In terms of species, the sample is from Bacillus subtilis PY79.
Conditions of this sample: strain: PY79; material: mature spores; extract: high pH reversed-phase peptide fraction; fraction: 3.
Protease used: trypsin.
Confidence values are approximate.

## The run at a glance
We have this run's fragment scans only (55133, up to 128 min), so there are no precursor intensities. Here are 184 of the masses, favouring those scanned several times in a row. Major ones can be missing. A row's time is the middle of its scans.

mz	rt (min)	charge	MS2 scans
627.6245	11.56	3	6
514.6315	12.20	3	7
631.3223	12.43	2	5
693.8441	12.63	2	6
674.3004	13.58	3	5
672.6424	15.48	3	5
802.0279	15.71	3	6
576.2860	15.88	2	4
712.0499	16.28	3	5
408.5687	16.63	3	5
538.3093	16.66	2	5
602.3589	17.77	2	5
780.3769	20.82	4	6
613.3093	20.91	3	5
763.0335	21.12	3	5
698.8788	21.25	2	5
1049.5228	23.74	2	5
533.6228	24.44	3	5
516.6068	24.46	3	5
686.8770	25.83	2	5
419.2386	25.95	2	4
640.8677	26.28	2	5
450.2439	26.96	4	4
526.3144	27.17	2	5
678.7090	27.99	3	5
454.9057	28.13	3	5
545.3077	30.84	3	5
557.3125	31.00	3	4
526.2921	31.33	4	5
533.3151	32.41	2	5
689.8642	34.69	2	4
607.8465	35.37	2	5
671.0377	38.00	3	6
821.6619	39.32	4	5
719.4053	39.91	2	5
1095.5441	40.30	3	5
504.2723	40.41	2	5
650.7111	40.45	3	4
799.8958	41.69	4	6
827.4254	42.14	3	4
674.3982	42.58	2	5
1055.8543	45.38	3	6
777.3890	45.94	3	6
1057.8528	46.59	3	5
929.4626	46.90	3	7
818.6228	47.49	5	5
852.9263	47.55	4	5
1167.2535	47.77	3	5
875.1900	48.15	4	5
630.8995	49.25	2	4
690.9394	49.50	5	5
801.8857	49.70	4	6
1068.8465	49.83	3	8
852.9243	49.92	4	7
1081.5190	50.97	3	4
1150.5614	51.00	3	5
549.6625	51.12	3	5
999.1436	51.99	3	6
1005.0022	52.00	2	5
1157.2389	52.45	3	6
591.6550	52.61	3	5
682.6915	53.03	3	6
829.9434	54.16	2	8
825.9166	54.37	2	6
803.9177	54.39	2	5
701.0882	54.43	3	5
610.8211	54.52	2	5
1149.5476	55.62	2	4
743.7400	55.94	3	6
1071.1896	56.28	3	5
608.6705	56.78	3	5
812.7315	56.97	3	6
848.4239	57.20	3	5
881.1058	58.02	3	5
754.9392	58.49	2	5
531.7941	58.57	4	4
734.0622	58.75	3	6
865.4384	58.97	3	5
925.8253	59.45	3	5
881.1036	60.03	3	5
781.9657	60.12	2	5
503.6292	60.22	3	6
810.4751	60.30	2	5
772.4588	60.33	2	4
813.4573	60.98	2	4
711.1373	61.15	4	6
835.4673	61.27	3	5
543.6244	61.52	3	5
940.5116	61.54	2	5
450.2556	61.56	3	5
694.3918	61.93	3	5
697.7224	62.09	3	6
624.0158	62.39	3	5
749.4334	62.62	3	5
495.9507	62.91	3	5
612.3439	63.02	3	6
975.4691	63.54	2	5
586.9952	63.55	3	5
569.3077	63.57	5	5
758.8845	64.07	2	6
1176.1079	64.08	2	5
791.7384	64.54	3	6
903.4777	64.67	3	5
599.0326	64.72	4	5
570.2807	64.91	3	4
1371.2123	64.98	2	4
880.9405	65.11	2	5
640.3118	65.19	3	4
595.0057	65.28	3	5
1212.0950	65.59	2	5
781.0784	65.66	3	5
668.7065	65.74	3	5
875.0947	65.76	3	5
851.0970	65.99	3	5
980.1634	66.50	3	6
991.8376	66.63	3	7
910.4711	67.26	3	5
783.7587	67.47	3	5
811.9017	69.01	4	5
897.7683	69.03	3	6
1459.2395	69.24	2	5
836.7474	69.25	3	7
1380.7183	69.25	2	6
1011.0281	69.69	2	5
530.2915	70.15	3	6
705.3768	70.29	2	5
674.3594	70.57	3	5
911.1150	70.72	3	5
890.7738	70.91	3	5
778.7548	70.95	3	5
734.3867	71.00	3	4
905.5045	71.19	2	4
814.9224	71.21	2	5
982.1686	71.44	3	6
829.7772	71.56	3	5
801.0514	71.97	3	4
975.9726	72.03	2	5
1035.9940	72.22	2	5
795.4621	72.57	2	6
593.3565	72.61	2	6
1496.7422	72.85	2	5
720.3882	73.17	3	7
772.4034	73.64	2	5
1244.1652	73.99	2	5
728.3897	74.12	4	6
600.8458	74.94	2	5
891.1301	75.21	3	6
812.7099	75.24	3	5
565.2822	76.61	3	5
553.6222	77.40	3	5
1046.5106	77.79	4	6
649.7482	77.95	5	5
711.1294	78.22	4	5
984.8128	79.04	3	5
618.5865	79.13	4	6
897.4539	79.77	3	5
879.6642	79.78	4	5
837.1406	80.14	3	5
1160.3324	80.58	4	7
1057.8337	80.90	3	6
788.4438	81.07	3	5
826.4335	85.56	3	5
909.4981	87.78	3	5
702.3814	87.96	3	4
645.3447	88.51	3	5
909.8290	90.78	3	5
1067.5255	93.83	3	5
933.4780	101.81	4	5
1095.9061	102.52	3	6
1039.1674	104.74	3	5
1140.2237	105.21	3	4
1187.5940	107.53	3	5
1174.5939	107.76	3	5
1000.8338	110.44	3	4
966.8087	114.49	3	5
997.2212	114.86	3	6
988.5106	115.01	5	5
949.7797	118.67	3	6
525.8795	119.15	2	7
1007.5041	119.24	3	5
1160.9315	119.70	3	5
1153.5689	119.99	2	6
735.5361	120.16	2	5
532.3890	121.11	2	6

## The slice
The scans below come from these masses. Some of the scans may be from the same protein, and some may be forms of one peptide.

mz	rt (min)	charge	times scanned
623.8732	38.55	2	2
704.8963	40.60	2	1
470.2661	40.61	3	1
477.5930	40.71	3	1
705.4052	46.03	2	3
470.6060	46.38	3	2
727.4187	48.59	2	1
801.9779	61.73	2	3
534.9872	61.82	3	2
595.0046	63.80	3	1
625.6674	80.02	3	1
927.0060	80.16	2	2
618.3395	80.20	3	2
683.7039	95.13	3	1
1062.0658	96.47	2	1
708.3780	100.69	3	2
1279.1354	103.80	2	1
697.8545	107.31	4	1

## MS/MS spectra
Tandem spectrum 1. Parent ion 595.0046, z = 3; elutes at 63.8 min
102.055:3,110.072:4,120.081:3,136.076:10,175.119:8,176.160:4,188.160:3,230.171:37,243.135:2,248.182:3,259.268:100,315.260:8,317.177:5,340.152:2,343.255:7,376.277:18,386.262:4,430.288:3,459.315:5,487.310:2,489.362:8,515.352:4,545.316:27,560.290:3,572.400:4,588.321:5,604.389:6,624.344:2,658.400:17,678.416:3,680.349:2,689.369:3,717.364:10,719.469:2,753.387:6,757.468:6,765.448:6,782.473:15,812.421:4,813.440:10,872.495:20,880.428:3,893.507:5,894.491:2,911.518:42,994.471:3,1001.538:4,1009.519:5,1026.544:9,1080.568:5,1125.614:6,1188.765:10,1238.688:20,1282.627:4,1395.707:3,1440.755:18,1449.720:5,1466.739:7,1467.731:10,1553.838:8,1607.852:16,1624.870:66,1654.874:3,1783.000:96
Assignments:
* 175.119 = y_1 +R
* 782.473 = y_4 +SYK(tmt)
* 911.518 = y_5 +E
* 1026.544 = y_6 +D
* 1125.614 = y_7 +V
* 1238.688 = y_8 +L
* 1440.755 = y_10 +SD
* 343.255 = b_1 +(tmt)-I
* 430.288 = b_2 +S
* 545.316 = b_3 +D
* 658.400 = b_4 +L
* 757.468 = b_5 +V
* 872.495 = b_6 +D
* 1001.538 = b_7 +E
* 515.352 = y_2-NH3
* 678.416 = y_3-NH3
* 765.448 = y_4-NH3
* 893.507 = y_5-H2O
* 894.491 = y_5-NH3
* 1009.519 = y_6-NH3
* 315.260 = a_1
* 1783.000 = prec
* 102.055 = E immonium
* 136.076 = Y immonium
* 230.171 = tag ion
Peptide candidates: {"(tmt)-ISDLVDESYK(tmt)R": "99%"}

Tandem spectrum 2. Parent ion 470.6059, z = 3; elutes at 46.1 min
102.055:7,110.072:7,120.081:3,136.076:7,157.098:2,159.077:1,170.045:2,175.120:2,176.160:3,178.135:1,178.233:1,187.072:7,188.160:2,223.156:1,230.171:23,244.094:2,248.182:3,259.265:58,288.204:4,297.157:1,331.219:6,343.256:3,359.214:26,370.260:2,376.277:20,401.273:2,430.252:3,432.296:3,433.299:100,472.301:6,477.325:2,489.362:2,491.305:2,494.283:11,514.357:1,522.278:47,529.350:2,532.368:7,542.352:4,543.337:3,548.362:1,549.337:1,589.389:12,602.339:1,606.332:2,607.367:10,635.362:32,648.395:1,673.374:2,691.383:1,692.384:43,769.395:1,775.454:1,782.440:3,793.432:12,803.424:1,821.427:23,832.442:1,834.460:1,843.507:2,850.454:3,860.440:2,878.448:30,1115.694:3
Assignments:
* 376.277 = y_1 +K(tmt)
* 433.299 = y_2 +G
* 532.368 = y_3 +V
* 589.389 = y_4 +G
* 775.454 = y_6 +GE
* 359.214 = b_1 +(tmt)-E
* 522.278 = b_2 +Y
* 635.362 = b_3 +L
* 692.384 = b_4 +G
* 821.427 = b_5 +E
* 878.448 = b_6 +G
* 514.357 = y_3-H2O
* 803.424 = b_5-H2O
* 860.440 = b_6-H2O
* 331.219 = a_1
* 494.283 = a_2
* 607.367 = a_3
* 793.432 = a_5
* 850.454 = a_6
* 157.098 = internal-GV
* 159.077 = internal-GE-CO
* 187.072 = internal-GE
* 244.094 = internal-GEG
* 102.055 = E immonium
* 136.076 = Y immonium
* 230.171 = tag ion
Peptide candidates: {"(tmt)-EYLGEGVGK(tmt)": "99%"}

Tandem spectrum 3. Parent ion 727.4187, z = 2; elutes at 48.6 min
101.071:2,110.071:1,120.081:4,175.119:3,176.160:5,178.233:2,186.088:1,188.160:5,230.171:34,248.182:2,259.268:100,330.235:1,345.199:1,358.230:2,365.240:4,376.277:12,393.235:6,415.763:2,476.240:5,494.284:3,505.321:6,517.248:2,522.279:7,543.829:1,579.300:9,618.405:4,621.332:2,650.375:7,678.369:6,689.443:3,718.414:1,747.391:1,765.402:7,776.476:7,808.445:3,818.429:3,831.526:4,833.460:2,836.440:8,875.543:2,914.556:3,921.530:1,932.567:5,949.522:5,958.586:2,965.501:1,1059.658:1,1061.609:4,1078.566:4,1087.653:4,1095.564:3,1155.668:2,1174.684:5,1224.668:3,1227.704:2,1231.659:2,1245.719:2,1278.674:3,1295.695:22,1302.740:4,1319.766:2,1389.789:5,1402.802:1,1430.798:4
Assignments:
* 376.277 = y_1 +K(tmt)
* 505.321 = y_2 +E
* 618.405 = y_3 +I
* 689.443 = y_4 +A
* 776.476 = y_5 +S
* 875.543 = y_6 +V
* 932.567 = y_7 +G
* 1061.609 = y_8 +E
* 393.235 = b_1 +(tmt)-Y
* 522.279 = b_2 +E
* 579.300 = b_3 +G
* 678.369 = b_4 +V
* 765.402 = b_5 +S
* 836.440 = b_6 +A
* 949.522 = b_7 +I
* 1078.566 = b_8 +E
* 914.556 = y_7-H2O
* 747.391 = b_5-H2O
* 818.429 = b_6-H2O
* 365.240 = a_1
* 494.284 = a_2
* 650.375 = a_4
* 808.445 = a_6
* 921.530 = a_7
* 718.414 = prec-H2O²⁺
* 230.171 = tag ion
Peptide candidates: {"(tmt)-YEGVSAIEK(tmt)": "99%"}

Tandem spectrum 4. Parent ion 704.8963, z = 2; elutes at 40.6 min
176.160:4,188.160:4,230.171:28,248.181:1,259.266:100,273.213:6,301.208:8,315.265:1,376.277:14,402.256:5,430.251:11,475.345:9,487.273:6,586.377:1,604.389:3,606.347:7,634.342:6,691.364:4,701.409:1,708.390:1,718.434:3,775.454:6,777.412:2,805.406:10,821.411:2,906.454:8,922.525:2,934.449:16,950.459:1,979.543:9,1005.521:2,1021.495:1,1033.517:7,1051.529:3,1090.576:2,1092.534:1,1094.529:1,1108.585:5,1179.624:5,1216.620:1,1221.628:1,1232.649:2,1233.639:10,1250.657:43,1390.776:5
Assignments:
* 376.277 = y_1 +K(tmt)
* 475.345 = y_2 +V
* 604.389 = y_3 +E
* 718.434 = y_4 +N
* 775.454 = y_5 +G
* 922.525 = y_6 +F
* 979.543 = y_7 +G
* 1108.585 = y_8 +E
* 301.208 = b_1 +(tmt)-A
* 430.251 = b_2 +E
* 487.273 = b_3 +G
* 634.342 = b_4 +F
* 691.364 = b_5 +G
* 805.406 = b_6 +N
* 934.449 = b_7 +E
* 1033.517 = b_8 +V
* 586.377 = y_3-H2O
* 701.409 = y_4-NH3
* 1090.576 = y_8-H2O
* 273.213 = a_1
* 402.256 = a_2
* 606.347 = a_4
* 777.412 = a_6
* 906.454 = a_7
* 1005.521 = a_8
* 230.171 = tag ion
Peptide candidates: {"(tmt)-AEGFGNEVK(tmt)": "99%"}

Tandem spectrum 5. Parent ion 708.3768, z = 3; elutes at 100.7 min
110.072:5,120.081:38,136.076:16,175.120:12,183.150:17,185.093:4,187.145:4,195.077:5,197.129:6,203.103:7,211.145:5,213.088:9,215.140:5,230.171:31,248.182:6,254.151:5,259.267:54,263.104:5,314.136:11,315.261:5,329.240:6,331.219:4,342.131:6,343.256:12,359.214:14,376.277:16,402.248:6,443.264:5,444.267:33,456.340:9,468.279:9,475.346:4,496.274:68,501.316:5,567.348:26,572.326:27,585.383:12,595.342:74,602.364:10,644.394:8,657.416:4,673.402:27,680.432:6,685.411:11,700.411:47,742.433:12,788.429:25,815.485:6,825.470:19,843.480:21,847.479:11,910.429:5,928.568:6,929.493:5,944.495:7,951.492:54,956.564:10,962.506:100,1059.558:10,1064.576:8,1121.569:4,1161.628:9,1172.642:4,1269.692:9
Assignments:
* 175.120 = y_1 +R
* 402.248 = y_3 +VQ
* 501.316 = y_4 +V
* 602.364 = y_5 +T
* 673.402 = y_6 +A
* 788.429 = y_7 +D
* 951.492 = y_8 +Y
* 1064.576 = y_9 +I
* 1161.628 = y_10 +P
* 343.256 = b_1 +(tmt)-I
* 456.340 = b_2 +L
* 585.383 = b_3 +E
* 700.411 = b_4 +N(deam)
* 847.479 = b_5 +F
* 962.506 = b_6 +D
* 1059.558 = b_7 +P
* 1172.642 = b_8 +I
* 944.495 = b_6-H2O
* 315.261 = a_1
* 183.150 = internal-PI-CO
* 185.093 = internal-DP-CO
* 211.145 = internal-PI
* 213.088 = internal-DP
* 263.104 = internal-N(deam)F
* 120.081 = F immonium
* 136.076 = Y immonium
* 230.171 = tag ion
Peptide candidates: {"(tmt)-ILEN(deam)FDPIYDATVVQR": "99%"}

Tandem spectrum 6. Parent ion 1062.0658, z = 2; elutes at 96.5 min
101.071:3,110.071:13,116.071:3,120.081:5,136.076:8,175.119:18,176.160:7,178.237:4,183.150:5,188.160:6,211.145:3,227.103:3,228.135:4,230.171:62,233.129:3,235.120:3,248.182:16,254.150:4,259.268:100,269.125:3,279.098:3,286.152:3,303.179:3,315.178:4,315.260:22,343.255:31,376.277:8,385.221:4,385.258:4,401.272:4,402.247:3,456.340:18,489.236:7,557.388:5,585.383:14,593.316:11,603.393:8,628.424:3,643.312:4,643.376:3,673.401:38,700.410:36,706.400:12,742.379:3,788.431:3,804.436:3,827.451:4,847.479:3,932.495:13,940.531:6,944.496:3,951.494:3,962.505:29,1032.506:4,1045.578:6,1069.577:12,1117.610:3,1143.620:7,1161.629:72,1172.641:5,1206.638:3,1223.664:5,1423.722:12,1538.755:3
The same neutral mass as scan 5, in a different charge state, but 4 min earlier. Recurring here: that scan's b_6, b_8, y_1, y_3, y_6, y_7, y_8 and y_10.
Assignments:
* 175.119 = y_1 +R
* 303.179 = y_2 +Q
* 402.247 = y_3 +V
* 673.401 = y_6 +ATV
* 788.431 = y_7 +D
* 951.494 = y_8 +Y
* 1161.629 = y_10 +PI
* 1423.722 = y_12 +FD
* 1538.755 = y_13 +N(deam)
* 343.255 = b_1 +(tmt)-I
* 456.340 = b_2 +L
* 585.383 = b_3 +E
* 700.410 = b_4 +N(deam)
* 847.479 = b_5 +F
* 962.505 = b_6 +D
* 1172.641 = b_8 +PI
* 286.152 = y_2-NH3
* 385.221 = y_3-NH3
* 1143.620 = y_10-H2O
* 944.496 = b_6-H2O
* 315.260 = a_1
* 557.388 = a_3
* 183.150 = internal-PI-CO
* 211.145 = internal-PI
* 228.135 = internal-VQ
* 279.098 = internal-YD
* 489.236 = internal-DPIY
* 101.071 = Q immonium
* 120.081 = F immonium
* 136.076 = Y immonium
* 230.171 = tag ion
Peptide candidates: {"(tmt)-ILEN(deam)FDPIYDATVVQR": "99%"}

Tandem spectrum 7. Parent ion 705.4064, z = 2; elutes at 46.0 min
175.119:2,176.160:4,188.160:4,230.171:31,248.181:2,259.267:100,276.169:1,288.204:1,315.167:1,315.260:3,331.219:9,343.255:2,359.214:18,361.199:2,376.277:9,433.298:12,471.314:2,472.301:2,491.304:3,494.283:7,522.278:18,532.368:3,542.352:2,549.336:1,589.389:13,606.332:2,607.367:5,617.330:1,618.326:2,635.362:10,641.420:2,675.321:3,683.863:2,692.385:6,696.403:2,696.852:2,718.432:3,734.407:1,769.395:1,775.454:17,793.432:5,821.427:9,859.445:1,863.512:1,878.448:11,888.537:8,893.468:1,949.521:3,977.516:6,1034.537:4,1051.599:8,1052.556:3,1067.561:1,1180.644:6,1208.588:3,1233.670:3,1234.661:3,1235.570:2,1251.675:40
Same neutral mass as scan 2, at another charge and at about the same time. The peaks in common include scan 2's b_4, b_5, b_6, y_1, y_2, y_3, y_4 and y_6.
Assignments:
* 376.277 = y_1 +K(tmt)
* 433.298 = y_2 +G
* 532.368 = y_3 +V
* 589.389 = y_4 +G
* 718.432 = y_5 +E
* 775.454 = y_6 +G
* 888.537 = y_7 +L
* 1051.599 = y_8 +Y
* 359.214 = b_1 +(tmt)-E
* 522.278 = b_2 +Y
* 635.362 = b_3 +L
* 692.385 = b_4 +G
* 821.427 = b_5 +E
* 878.448 = b_6 +G
* 977.516 = b_7 +V
* 1034.537 = b_8 +G
* 331.219 = a_1
* 494.283 = a_2
* 607.367 = a_3
* 793.432 = a_5
* 949.521 = a_7
* 696.403 = prec-H2O²⁺
* 230.171 = tag ion
Peptide candidates: {"(tmt)-EYLGEGVGK(tmt)": "99%"}
Apparently also in the isolation window: (tmt)-IQAVYDDK(tmt) (2+), giving b_2 471.314, y_2 491.304, b_3 542.352, y_3 606.332, b_4 641.420, y_4 769.395, y_7 1067.561

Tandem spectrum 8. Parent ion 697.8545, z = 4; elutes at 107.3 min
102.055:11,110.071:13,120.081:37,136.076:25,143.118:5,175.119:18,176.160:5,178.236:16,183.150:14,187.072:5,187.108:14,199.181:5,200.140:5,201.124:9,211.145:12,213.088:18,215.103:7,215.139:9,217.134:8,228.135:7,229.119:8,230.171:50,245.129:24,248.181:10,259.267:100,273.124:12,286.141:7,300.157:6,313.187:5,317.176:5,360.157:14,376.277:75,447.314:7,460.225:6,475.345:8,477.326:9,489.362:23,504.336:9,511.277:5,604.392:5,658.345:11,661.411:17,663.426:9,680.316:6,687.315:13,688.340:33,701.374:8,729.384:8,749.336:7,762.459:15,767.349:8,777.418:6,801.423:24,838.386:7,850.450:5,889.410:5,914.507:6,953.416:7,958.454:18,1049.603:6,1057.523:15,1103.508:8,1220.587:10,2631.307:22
Assignments:
* 376.277 = y_1 +K(tmt)
* 489.362 = y_2 +I
* 604.392 = y_3 +D
* 661.411 = y_4 +G
* 762.459 = y_5 +T
* 1049.603 = y_8 +SSL
* 680.316 = b_4
* 767.349 = b_5 +S
* 838.386 = b_6 +A
* 953.416 = b_7 +N(deam)
* 749.336 = b_5-H2O
* 889.410 = b_7-CH4SO
* 1103.508 = b_9-CH4SO
* 286.141 = internal-AN(deam)V
* 360.157 = internal-PDF
* 120.081 = F immonium
* 230.171 = tag ion
Peptide candidates: {"(tmt)-M(ox)DSTSAN(deam)VDVPDFLSSLTGDIK(tmt) via the M+1 peak": "90%"}

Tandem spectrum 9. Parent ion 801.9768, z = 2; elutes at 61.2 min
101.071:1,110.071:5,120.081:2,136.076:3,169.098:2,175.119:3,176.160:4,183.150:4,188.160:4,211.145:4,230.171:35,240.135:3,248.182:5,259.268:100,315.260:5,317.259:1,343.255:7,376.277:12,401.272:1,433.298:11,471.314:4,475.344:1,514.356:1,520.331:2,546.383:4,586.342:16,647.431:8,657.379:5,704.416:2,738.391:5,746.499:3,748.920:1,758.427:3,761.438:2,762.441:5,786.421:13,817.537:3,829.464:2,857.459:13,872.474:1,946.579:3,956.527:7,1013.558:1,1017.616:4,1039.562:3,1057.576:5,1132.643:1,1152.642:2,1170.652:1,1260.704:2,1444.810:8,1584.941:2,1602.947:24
Assignments:
* 376.277 = y_1 +K(tmt)
* 433.298 = y_2 +G
* 546.383 = y_3 +I
* 647.431 = y_4 +T
* 746.499 = y_5 +V
* 817.537 = y_6 +A
* 946.579 = y_7 +E
* 1017.616 = y_8 +A
* 1132.643 = y_9 +D
* 1260.704 = y_10 +Q
* 343.255 = b_1 +(tmt)-L
* 471.314 = b_2 +Q
* 586.342 = b_3 +D
* 657.379 = b_4 +A
* 786.421 = b_5 +E
* 857.459 = b_6 +A
* 956.527 = b_7 +V
* 1057.576 = b_8 +T
* 1170.652 = b_9 +I
* 1039.562 = b_8-H2O
* 1152.642 = b_9-H2O
* 315.260 = a_1
* 758.427 = a_5
* 829.464 = a_6
* 1602.947 = prec
* 101.071 = Q immonium
* 230.171 = tag ion
Peptide candidates: {"(tmt)-LQDAEAVTIGK(tmt)": "99%"}

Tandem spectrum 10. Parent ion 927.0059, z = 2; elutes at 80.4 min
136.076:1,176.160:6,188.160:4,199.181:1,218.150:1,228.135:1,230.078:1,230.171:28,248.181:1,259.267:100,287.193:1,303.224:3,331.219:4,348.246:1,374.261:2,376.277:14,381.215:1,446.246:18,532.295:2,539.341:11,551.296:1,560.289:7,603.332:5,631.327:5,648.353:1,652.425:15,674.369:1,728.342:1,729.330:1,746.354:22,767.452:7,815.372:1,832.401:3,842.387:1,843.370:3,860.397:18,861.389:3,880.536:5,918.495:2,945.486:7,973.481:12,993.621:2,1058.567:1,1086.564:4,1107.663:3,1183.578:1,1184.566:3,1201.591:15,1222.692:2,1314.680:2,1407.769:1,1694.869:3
Assignments:
* 376.277 = y_1 +K(tmt)
* 539.341 = y_2 +Y
* 652.425 = y_3 +L
* 767.452 = y_4 +D
* 880.536 = y_5 +I
* 993.621 = y_6 +L
* 1107.663 = y_7 +N
* 1222.692 = y_8 +D
* 1407.769 = y_10 +NA
* 331.219 = b_1 +(tmt)-T
* 446.246 = b_2 +D
* 560.289 = b_3 +N
* 631.327 = b_4 +A
* 746.354 = b_5 +D
* 860.397 = b_6 +N
* 973.481 = b_7 +L
* 1086.564 = b_8 +I
* 1201.591 = b_9 +D
* 1314.680 = b_10 +L
* 603.332 = y_8-NH3²⁺
* 728.342 = b_5-H2O
* 729.330 = b_5-NH3
* 842.387 = b_6-H2O
* 843.370 = b_6-NH3
* 1183.578 = b_9-H2O
* 1184.566 = b_9-NH3
* 303.224 = a_1
* 532.295 = a_3
* 832.401 = a_6
* 945.486 = a_7
* 1058.567 = a_8
* 918.495 = prec-NH3²⁺
* 228.135 = internal-NL
* 230.078 = internal-DN
* 136.076 = Y immonium
* 230.171 = tag ion
Peptide candidates: {"(tmt)-TDNADNLIDLYK(tmt)": "99%"}

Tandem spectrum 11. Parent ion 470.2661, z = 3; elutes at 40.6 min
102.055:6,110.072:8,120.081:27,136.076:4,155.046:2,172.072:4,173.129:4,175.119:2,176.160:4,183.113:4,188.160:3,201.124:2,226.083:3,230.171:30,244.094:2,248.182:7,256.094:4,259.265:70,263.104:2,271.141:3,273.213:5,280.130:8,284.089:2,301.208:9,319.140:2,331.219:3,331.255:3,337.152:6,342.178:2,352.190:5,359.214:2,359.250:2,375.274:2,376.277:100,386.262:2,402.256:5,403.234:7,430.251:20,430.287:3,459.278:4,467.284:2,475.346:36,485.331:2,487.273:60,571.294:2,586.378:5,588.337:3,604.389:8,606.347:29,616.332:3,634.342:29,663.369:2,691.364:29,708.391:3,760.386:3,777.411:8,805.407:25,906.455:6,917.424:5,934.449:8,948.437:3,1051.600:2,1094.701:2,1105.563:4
The same neutral mass as scan 4, at another charge and at about the same time. Recurring here: that scan's b_3, b_4, b_5, b_6, b_7, y_1, y_2 and y_3.
Assignments:
* 376.277 = y_1 +K(tmt)
* 475.346 = y_2 +V
* 604.389 = y_3 +E
* 301.208 = b_1 +(tmt)-A
* 430.251 = b_2 +E
* 487.273 = b_3 +G
* 634.342 = b_4 +F
* 691.364 = b_5 +G
* 805.407 = b_6 +N
* 934.449 = b_7 +E
* 359.250 = y_1-NH3
* 586.378 = y_3-H2O
* 616.332 = b_4-H2O
* 917.424 = b_7-NH3
* 273.213 = a_1
* 402.256 = a_2
* 459.278 = a_3
* 606.347 = a_4
* 663.369 = a_5
* 777.411 = a_6
* 906.455 = a_7
* 172.072 = internal-GN
* 226.083 = internal-NE-H2O
* 244.094 = internal-NE
* 319.140 = internal-FGN
* 102.055 = E immonium
* 120.081 = F immonium
* 230.171 = tag ion
Peptide candidates: {"(tmt)-AEGFGNEVK(tmt)": "99%"}

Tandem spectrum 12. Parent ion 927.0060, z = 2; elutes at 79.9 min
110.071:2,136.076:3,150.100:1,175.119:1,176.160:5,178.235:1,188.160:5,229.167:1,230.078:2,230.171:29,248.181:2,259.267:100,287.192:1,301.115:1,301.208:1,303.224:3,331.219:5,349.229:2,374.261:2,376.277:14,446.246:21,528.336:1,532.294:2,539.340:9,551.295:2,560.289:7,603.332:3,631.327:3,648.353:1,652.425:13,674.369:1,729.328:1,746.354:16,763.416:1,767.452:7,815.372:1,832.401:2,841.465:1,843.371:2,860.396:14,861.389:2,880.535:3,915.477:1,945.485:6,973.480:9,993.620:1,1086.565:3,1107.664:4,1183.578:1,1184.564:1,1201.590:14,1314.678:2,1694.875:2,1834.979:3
The same precursor as scan 10. Recurring here: that scan's b_10, y_1, y_2, y_3, y_4, y_5, y_6 and y_7.
Assignments:
* 376.277 = y_1 +K(tmt)
* 539.340 = y_2 +Y
* 652.425 = y_3 +L
* 767.452 = y_4 +D
* 880.535 = y_5 +I
* 993.620 = y_6 +L
* 1107.664 = y_7 +N
* 331.219 = b_1 +(tmt)-T
* 446.246 = b_2 +D
* 560.289 = b_3 +N
* 631.327 = b_4 +A
* 746.354 = b_5 +D
* 860.396 = b_6 +N
* 973.480 = b_7 +L
* 1086.565 = b_8 +I
* 1201.590 = b_9 +D
* 1314.678 = b_10 +L
* 603.332 = y_8-NH3²⁺
* 729.328 = b_5-NH3
* 843.371 = b_6-NH3
* 1183.578 = b_9-H2O
* 1184.564 = b_9-NH3
* 303.224 = a_1
* 532.294 = a_3
* 832.401 = a_6
* 945.485 = a_7
* 230.078 = internal-DN
* 301.115 = internal-DNA
* 136.076 = Y immonium
* 230.171 = tag ion
Peptide candidates: {"(tmt)-TDNADNLIDLYK(tmt)": "99%"}

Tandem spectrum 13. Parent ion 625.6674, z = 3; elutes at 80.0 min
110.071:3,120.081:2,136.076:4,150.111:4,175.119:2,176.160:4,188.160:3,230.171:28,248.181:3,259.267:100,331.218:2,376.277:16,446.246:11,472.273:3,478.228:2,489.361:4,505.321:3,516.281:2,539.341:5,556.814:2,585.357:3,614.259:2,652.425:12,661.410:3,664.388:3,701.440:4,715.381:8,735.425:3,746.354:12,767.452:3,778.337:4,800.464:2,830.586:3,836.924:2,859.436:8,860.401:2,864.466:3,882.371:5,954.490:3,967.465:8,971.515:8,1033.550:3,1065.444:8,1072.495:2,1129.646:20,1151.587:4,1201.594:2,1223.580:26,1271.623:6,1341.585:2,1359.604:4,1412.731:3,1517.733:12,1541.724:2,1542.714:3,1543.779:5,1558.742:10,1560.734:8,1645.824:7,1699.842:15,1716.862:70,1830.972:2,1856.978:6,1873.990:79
Assignments: -
Peptide candidates: unknown

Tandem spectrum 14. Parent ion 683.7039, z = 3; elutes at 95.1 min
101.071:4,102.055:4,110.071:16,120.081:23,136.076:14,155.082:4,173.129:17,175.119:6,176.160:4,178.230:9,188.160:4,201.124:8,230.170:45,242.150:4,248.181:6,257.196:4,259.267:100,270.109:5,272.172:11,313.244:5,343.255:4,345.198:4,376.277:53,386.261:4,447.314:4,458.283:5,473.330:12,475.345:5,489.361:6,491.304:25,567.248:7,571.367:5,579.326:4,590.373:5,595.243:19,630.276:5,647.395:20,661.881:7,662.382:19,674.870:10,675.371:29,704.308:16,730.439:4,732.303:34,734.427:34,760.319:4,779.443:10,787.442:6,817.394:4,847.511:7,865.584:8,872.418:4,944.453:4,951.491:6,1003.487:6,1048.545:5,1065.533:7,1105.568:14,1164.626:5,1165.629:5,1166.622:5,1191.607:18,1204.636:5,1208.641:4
Assignments:
* 376.277 = y_1 +K(tmt)
* 491.304 = y_2 +D
* 590.373 = y_3 +V
* 647.395 = y_4 +G
* 734.427 = y_5 +S
* 847.511 = y_6 +I
* 201.124 = b_2 +TV
* 630.276 = b_6
* 760.319 = b_7-NH3
* 872.418 = b_8-H2O
* 173.129 = a_2
* 101.071 = Q immonium
* 102.055 = E immonium
* 120.081 = F immonium
* 230.170 = tag ion
Peptide candidates: {"TVEDNAFLLQAISGVDK(tmt)": "99%"}

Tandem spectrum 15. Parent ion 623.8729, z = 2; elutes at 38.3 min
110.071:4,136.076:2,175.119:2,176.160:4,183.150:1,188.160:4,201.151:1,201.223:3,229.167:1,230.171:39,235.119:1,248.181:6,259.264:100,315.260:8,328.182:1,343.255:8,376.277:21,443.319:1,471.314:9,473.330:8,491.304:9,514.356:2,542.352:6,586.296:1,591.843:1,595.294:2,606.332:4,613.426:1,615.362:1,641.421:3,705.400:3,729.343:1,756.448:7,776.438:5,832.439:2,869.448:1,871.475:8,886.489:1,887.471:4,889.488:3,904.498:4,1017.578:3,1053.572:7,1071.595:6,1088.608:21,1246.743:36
Assignments:
* 376.277 = y_1 +K(tmt)
* 491.304 = y_2 +D
* 606.332 = y_3 +D
* 705.400 = y_4 +V
* 776.438 = y_5 +A
* 904.498 = y_6 +Q
* 343.255 = b_1 +(tmt)-I
* 471.314 = b_2 +Q
* 542.352 = b_3 +A
* 641.421 = b_4 +V
* 756.448 = b_5 +D
* 871.475 = b_6 +D
* 886.489 = y_6-H2O
* 887.471 = y_6-NH3
* 315.260 = a_1
* 443.319 = a_2
* 514.356 = a_3
* 613.426 = a_4
* 615.362 = prec-NH3²⁺
* 1246.743 = prec
* 230.171 = tag ion
Peptide candidates: {"(tmt)-IQAVDDK(tmt)": "99%"}

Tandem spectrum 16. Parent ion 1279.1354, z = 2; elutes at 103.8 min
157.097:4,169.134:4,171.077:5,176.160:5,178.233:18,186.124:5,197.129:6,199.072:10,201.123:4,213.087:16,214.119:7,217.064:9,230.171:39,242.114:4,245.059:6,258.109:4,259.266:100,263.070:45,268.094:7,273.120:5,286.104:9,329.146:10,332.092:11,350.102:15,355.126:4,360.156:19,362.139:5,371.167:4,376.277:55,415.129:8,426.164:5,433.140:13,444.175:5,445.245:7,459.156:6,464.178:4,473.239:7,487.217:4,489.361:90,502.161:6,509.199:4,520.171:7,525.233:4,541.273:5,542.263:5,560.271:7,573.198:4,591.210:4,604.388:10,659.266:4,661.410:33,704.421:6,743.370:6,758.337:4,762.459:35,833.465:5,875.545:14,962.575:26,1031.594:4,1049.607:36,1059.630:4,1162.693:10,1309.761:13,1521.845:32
Assignments:
* 376.277 = y_1 +K(tmt)
* 489.361 = y_2 +I
* 604.388 = y_3 +D
* 661.410 = y_4 +G
* 762.459 = y_5 +T
* 875.545 = y_6 +L
* 962.575 = y_7 +S
* 1049.607 = y_8 +S
* 1162.693 = y_9 +L
* 1309.761 = y_10 +F
* 1521.845 = y_12 +PD
* 263.070 = b_2 +M(ox)D
* 350.102 = b_3 +S
* 1031.594 = y_8-H2O
* 199.072 = b_2-CH4SO
* 245.059 = b_2-H2O
* 286.104 = b_3-CH4SO
* 332.092 = b_3-H2O
* 433.140 = b_4-H2O
* 520.171 = b_5-H2O
* 591.210 = b_6-H2O
* 659.266 = b_7-CH4SO
* 758.337 = b_8-CH4SO
* 169.134 = internal-VP-CO
* 186.124 = internal-NV-CO
* 197.129 = internal-VP
* 201.123 = internal-LS
* 213.087 = internal-PD
* 214.119 = internal-NV
* 273.120 = internal-SAN
* 329.146 = internal-NVD
* 360.156 = internal-PDF
* 473.239 = internal-PDFL
* 560.271 = internal-PDFLS
* 230.171 = tag ion
Peptide candidates: {"M(ox)DSTSANVDVPDFLSSLTGDIK(tmt)": "99%"}

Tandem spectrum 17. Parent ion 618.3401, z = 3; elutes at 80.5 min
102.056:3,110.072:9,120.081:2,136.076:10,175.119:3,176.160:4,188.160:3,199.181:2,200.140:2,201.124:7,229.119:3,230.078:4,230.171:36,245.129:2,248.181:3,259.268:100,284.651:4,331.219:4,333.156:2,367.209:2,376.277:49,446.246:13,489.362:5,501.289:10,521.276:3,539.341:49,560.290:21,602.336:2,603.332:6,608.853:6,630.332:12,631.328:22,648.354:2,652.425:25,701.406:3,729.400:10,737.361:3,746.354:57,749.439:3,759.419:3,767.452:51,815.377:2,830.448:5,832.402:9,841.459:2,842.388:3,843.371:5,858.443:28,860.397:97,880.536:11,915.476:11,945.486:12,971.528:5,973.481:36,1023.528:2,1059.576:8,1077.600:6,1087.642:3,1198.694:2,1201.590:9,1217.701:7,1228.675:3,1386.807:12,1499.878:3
The same neutral mass as scan 12, in a different charge state. Recurring here: scan 12's b_6, b_7, b_9, y_1, y_2, y_3, y_4 and y_5.
Assignments:
* 376.277 = y_1 +K(tmt)
* 539.341 = y_2 +Y
* 652.425 = y_3 +L
* 767.452 = y_4 +D
* 880.536 = y_5 +I
* 331.219 = b_1 +(tmt)-T
* 446.246 = b_2 +D
* 560.290 = b_3 +N
* 631.328 = b_4 +A
* 746.354 = b_5 +D
* 860.397 = b_6 +N
* 973.481 = b_7 +L
* 1201.590 = b_9 +ID
* 749.439 = y_4-H2O
* 603.332 = y_8-NH3²⁺
* 842.388 = b_6-H2O
* 843.371 = b_6-NH3
* 832.402 = a_6
* 945.486 = a_7
* 201.124 = internal-ID-CO
* 229.119 = internal-ID
* 230.078 = internal-DN
* 136.076 = Y immonium
* 230.171 = tag ion
Peptide candidates: {"(tmt)-TDNADNLIDLYK(tmt)": "99%"}

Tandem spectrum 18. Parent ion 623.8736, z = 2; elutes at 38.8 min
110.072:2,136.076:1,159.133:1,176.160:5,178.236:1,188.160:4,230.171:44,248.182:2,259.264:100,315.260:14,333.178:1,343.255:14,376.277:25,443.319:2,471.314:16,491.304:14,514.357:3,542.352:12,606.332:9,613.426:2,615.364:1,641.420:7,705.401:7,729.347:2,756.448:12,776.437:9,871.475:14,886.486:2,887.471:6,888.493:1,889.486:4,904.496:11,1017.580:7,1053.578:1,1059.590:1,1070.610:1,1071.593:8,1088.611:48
The same precursor as scan 15. The peaks in common include scan 15's b_5, b_6, y_1, y_2, y_3, y_4, y_5 and y_6.
Assignments:
* 376.277 = y_1 +K(tmt)
* 491.304 = y_2 +D
* 606.332 = y_3 +D
* 705.401 = y_4 +V
* 776.437 = y_5 +A
* 904.496 = y_6 +Q
* 343.255 = b_1 +(tmt)-I
* 471.314 = b_2 +Q
* 542.352 = b_3 +A
* 641.420 = b_4 +V
* 756.448 = b_5 +D
* 871.475 = b_6 +D
* 886.486 = y_6-H2O
* 887.471 = y_6-NH3
* 315.260 = a_1
* 443.319 = a_2
* 514.357 = a_3
* 613.426 = a_4
* 615.364 = prec-NH3²⁺
* 230.171 = tag ion
Peptide candidates: {"(tmt)-IQAVDDK(tmt)": "99%"}

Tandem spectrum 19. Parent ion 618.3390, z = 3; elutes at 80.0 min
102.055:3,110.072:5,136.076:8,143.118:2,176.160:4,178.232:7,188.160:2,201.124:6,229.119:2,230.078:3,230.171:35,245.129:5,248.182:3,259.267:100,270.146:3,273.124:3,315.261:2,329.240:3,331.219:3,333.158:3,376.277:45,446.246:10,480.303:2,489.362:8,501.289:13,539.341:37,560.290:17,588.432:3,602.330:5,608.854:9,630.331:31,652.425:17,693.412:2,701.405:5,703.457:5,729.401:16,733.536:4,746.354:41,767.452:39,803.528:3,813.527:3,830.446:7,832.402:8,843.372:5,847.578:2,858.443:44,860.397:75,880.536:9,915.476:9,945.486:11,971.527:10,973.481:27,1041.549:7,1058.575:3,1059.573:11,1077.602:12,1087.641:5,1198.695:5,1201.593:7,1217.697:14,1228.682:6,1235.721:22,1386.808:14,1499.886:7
The same neutral mass as scan 10, at another charge and at about the same time. The peaks in common include that scan's b_6, b_7, b_9, y_1, y_2, y_3, y_4 and y_5.
Assignments:
* 376.277 = y_1 +K(tmt)
* 539.341 = y_2 +Y
* 652.425 = y_3 +L
* 767.452 = y_4 +D
* 880.536 = y_5 +I
* 331.219 = b_1 +(tmt)-T
* 446.246 = b_2 +D
* 560.290 = b_3 +N
* 746.354 = b_5 +AD
* 860.397 = b_6 +N
* 973.481 = b_7 +L
* 1201.593 = b_9 +ID
* 843.372 = b_6-NH3
* 832.402 = a_6
* 945.486 = a_7
* 201.124 = internal-ID-CO
* 229.119 = internal-ID
* 230.078 = internal-DN
* 136.076 = Y immonium
* 230.171 = tag ion
Peptide candidates: {"(tmt)-TDNADNLIDLYK(tmt)": "99%"}

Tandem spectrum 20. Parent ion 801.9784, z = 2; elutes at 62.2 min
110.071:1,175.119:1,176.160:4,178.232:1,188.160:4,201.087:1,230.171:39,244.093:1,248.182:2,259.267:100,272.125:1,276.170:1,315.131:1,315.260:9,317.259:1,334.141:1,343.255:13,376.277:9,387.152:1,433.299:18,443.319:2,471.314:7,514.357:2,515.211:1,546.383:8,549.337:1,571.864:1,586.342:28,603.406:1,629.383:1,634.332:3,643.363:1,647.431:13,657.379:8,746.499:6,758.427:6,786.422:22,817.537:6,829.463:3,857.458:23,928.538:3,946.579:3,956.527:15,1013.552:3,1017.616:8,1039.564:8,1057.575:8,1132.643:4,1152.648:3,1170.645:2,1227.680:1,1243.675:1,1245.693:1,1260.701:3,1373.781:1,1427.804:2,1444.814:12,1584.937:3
The same precursor as scan 9. Recurring here: that scan's y_3, y_4, y_5, y_6, y_7, y_8, y_9 and y_10.
Assignments:
* 376.277 = y_1 +K(tmt)
* 433.299 = y_2 +G
* 546.383 = y_3 +I
* 647.431 = y_4 +T
* 746.499 = y_5 +V
* 817.537 = y_6 +A
* 946.579 = y_7 +E
* 1017.616 = y_8 +A
* 1132.643 = y_9 +D
* 1260.701 = y_10 +Q
* 343.255 = b_1 +(tmt)-L
* 471.314 = b_2 +Q
* 586.342 = b_3 +D
* 657.379 = b_4 +A
* 786.422 = b_5 +E
* 857.458 = b_6 +A
* 956.527 = b_7 +V
* 1057.575 = b_8 +T
* 1227.680 = b_10 +IG
* 1243.675 = y_10-NH3
* 1039.564 = b_8-H2O
* 1152.648 = b_9-H2O
* 315.260 = a_1
* 443.319 = a_2
* 629.383 = a_4
* 758.427 = a_5
* 829.463 = a_6
* 928.538 = a_7
* 201.087 = internal-AE
* 244.093 = internal-QD
* 272.125 = internal-AEA
* 315.131 = internal-QDA
* 387.152 = internal-DAEA
* 230.171 = tag ion
Peptide candidates: {"(tmt)-LQDAEAVTIGK(tmt)": "99%"}

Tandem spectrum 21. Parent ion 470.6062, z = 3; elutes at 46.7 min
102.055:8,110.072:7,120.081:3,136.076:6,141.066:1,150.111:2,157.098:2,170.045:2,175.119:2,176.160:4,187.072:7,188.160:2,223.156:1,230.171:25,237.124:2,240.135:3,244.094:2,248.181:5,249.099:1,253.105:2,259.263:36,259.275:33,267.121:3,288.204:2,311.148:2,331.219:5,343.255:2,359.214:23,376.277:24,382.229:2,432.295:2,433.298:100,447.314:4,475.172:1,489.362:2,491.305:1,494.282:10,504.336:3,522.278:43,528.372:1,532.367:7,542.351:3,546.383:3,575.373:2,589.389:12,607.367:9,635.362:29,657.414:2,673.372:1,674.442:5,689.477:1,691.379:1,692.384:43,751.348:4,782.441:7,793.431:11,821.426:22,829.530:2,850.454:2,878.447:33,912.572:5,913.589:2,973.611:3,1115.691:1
Same precursor as scan 2. The peaks in common include scan 2's b_3, b_4, b_5, b_6, y_1, y_2, y_3 and y_4.
Assignments:
* 376.277 = y_1 +K(tmt)
* 433.298 = y_2 +G
* 532.367 = y_3 +V
* 589.389 = y_4 +G
* 359.214 = b_1 +(tmt)-E
* 522.278 = b_2 +Y
* 635.362 = b_3 +L
* 692.384 = b_4 +G
* 821.426 = b_5 +E
* 878.447 = b_6 +G
* 331.219 = a_1
* 494.282 = a_2
* 607.367 = a_3
* 793.431 = a_5
* 850.454 = a_6
* 157.098 = internal-GV
* 187.072 = internal-GE
* 244.094 = internal-GEG
* 102.055 = E immonium
* 136.076 = Y immonium
* 230.171 = tag ion
Peptide candidates: {"(tmt)-EYLGEGVGK(tmt)": "99%"}

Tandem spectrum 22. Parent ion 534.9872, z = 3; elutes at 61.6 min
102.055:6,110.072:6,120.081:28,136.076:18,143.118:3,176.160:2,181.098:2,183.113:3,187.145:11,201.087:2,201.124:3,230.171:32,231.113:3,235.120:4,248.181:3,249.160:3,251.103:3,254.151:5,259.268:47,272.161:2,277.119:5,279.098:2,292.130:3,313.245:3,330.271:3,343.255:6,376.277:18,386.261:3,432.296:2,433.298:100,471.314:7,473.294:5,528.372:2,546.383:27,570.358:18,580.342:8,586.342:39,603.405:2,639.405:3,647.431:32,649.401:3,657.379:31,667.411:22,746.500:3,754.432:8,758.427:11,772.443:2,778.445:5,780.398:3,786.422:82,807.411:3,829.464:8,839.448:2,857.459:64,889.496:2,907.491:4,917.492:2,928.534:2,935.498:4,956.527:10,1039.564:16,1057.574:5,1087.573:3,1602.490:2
The same neutral mass as scan 9, at another charge and at about the same time. Shared peaks include scan 9's b_6, b_7, b_8, y_1, y_2, y_3, y_4 and y_5.
Assignments:
* 376.277 = y_1 +K(tmt)
* 433.298 = y_2 +G
* 546.383 = y_3 +I
* 647.431 = y_4 +T
* 746.500 = y_5 +V
* 343.255 = b_1 +(tmt)-L
* 471.314 = b_2 +Q
* 586.342 = b_3 +D
* 657.379 = b_4 +A
* 786.422 = b_5 +E
* 857.459 = b_6 +A
* 956.527 = b_7 +V
* 1057.574 = b_8 +T
* 528.372 = y_3-H2O
* 839.448 = b_6-H2O
* 1039.564 = b_8-H2O
* 758.427 = a_5
* 829.464 = a_6
* 928.534 = a_7
* 183.113 = internal-VT-H2O
* 201.087 = internal-AE
* 201.124 = internal-VT
* 254.151 = internal-AVT-H2O
* 272.161 = internal-AVT
* 102.055 = E immonium
* 230.171 = tag ion
Peptide candidates: {"(tmt)-LQDAEAVTIGK(tmt)": "99%"}

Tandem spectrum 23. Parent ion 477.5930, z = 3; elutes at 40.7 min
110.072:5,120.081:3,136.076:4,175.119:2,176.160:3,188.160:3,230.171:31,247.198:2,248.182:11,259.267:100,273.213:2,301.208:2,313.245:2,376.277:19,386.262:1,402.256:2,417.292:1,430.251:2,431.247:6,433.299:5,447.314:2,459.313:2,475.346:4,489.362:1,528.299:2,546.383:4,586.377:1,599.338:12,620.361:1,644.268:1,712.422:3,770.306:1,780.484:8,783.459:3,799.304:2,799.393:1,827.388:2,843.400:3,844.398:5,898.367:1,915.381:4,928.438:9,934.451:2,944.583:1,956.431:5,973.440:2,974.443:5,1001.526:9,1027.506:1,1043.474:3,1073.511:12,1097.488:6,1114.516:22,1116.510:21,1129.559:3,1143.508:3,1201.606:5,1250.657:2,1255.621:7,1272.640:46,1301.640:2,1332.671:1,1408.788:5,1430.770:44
Assignments:
* 376.277 = y_1 +K(tmt)
* 475.346 = y_2 +V
* 1001.526 = y_7
* 301.208 = b_1 +(tmt)-A
* 430.251 = b_2 +E
* 956.431 = b_7
* 273.213 = a_1
* 402.256 = a_2
* 928.438 = a_7
* 1430.770 = prec
* 120.081 = F immonium
* 230.171 = tag ion
Peptide candidates: {"(tmt)-AEGFGNEVK(tmt) with a sodium ion in place of a proton (+21.982 Da) (unlocalised)": "40%"}

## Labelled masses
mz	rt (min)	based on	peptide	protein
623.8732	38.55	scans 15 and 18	(tmt)-IQAVDDK(tmt)	gatA
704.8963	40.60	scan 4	(tmt)-AEGFGNEVK(tmt)	gatA
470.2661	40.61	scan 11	(tmt)-AEGFGNEVK(tmt)	gatA
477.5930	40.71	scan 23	(tmt)-AEGFGNEVK(tmt) with a sodium ion in place of a proton (+21.982 Da); the site is not settled (only a guess)	gatA, if the peptide is right
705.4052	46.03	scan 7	(tmt)-EYLGEGVGK(tmt)	gatA
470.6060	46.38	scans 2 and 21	(tmt)-EYLGEGVGK(tmt)	gatA
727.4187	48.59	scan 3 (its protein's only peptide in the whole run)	(tmt)-YEGVSAIEK(tmt)	yodQ (rests on one peptide)
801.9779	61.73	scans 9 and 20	(tmt)-LQDAEAVTIGK(tmt)	gatA
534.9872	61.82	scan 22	(tmt)-LQDAEAVTIGK(tmt)	gatA
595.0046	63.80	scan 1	(tmt)-ISDLVDESYK(tmt)R	gatA
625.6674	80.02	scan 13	unlabelled	-
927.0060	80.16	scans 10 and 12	(tmt)-TDNADNLIDLYK(tmt)	gatA
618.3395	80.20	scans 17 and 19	(tmt)-TDNADNLIDLYK(tmt)	gatA
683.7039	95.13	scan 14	TVEDNAFLLQAISGVDK(tmt)	gatA
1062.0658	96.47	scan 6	(tmt)-ILEN(deam)FDPIYDATVVQR	gatA
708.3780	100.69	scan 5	(tmt)-ILEN(deam)FDPIYDATVVQR	gatA
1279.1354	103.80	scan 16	M(ox)DSTSANVDVPDFLSSLTGDIK(tmt)	gatA
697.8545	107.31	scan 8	(tmt)-M(ox)DSTSAN(deam)VDVPDFLSSLTGDIK(tmt) via the M+1 peak	gatA

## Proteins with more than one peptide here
- Scans 1, 2, 4, 5, 6, 7, 8, 9, 10, 11, 12, 14, 15, 16, 17, 18, 19, 20, 21 and 22: 9 peptides of Glutamyl-tRNA(Gln) amidotransferase subunit A (gatA, O06491). These scans cover residues 22-39, 95-121, 219-257, 266-274, 333-344 and 348-356 of its 485 residues. Scan 23 may belong here too.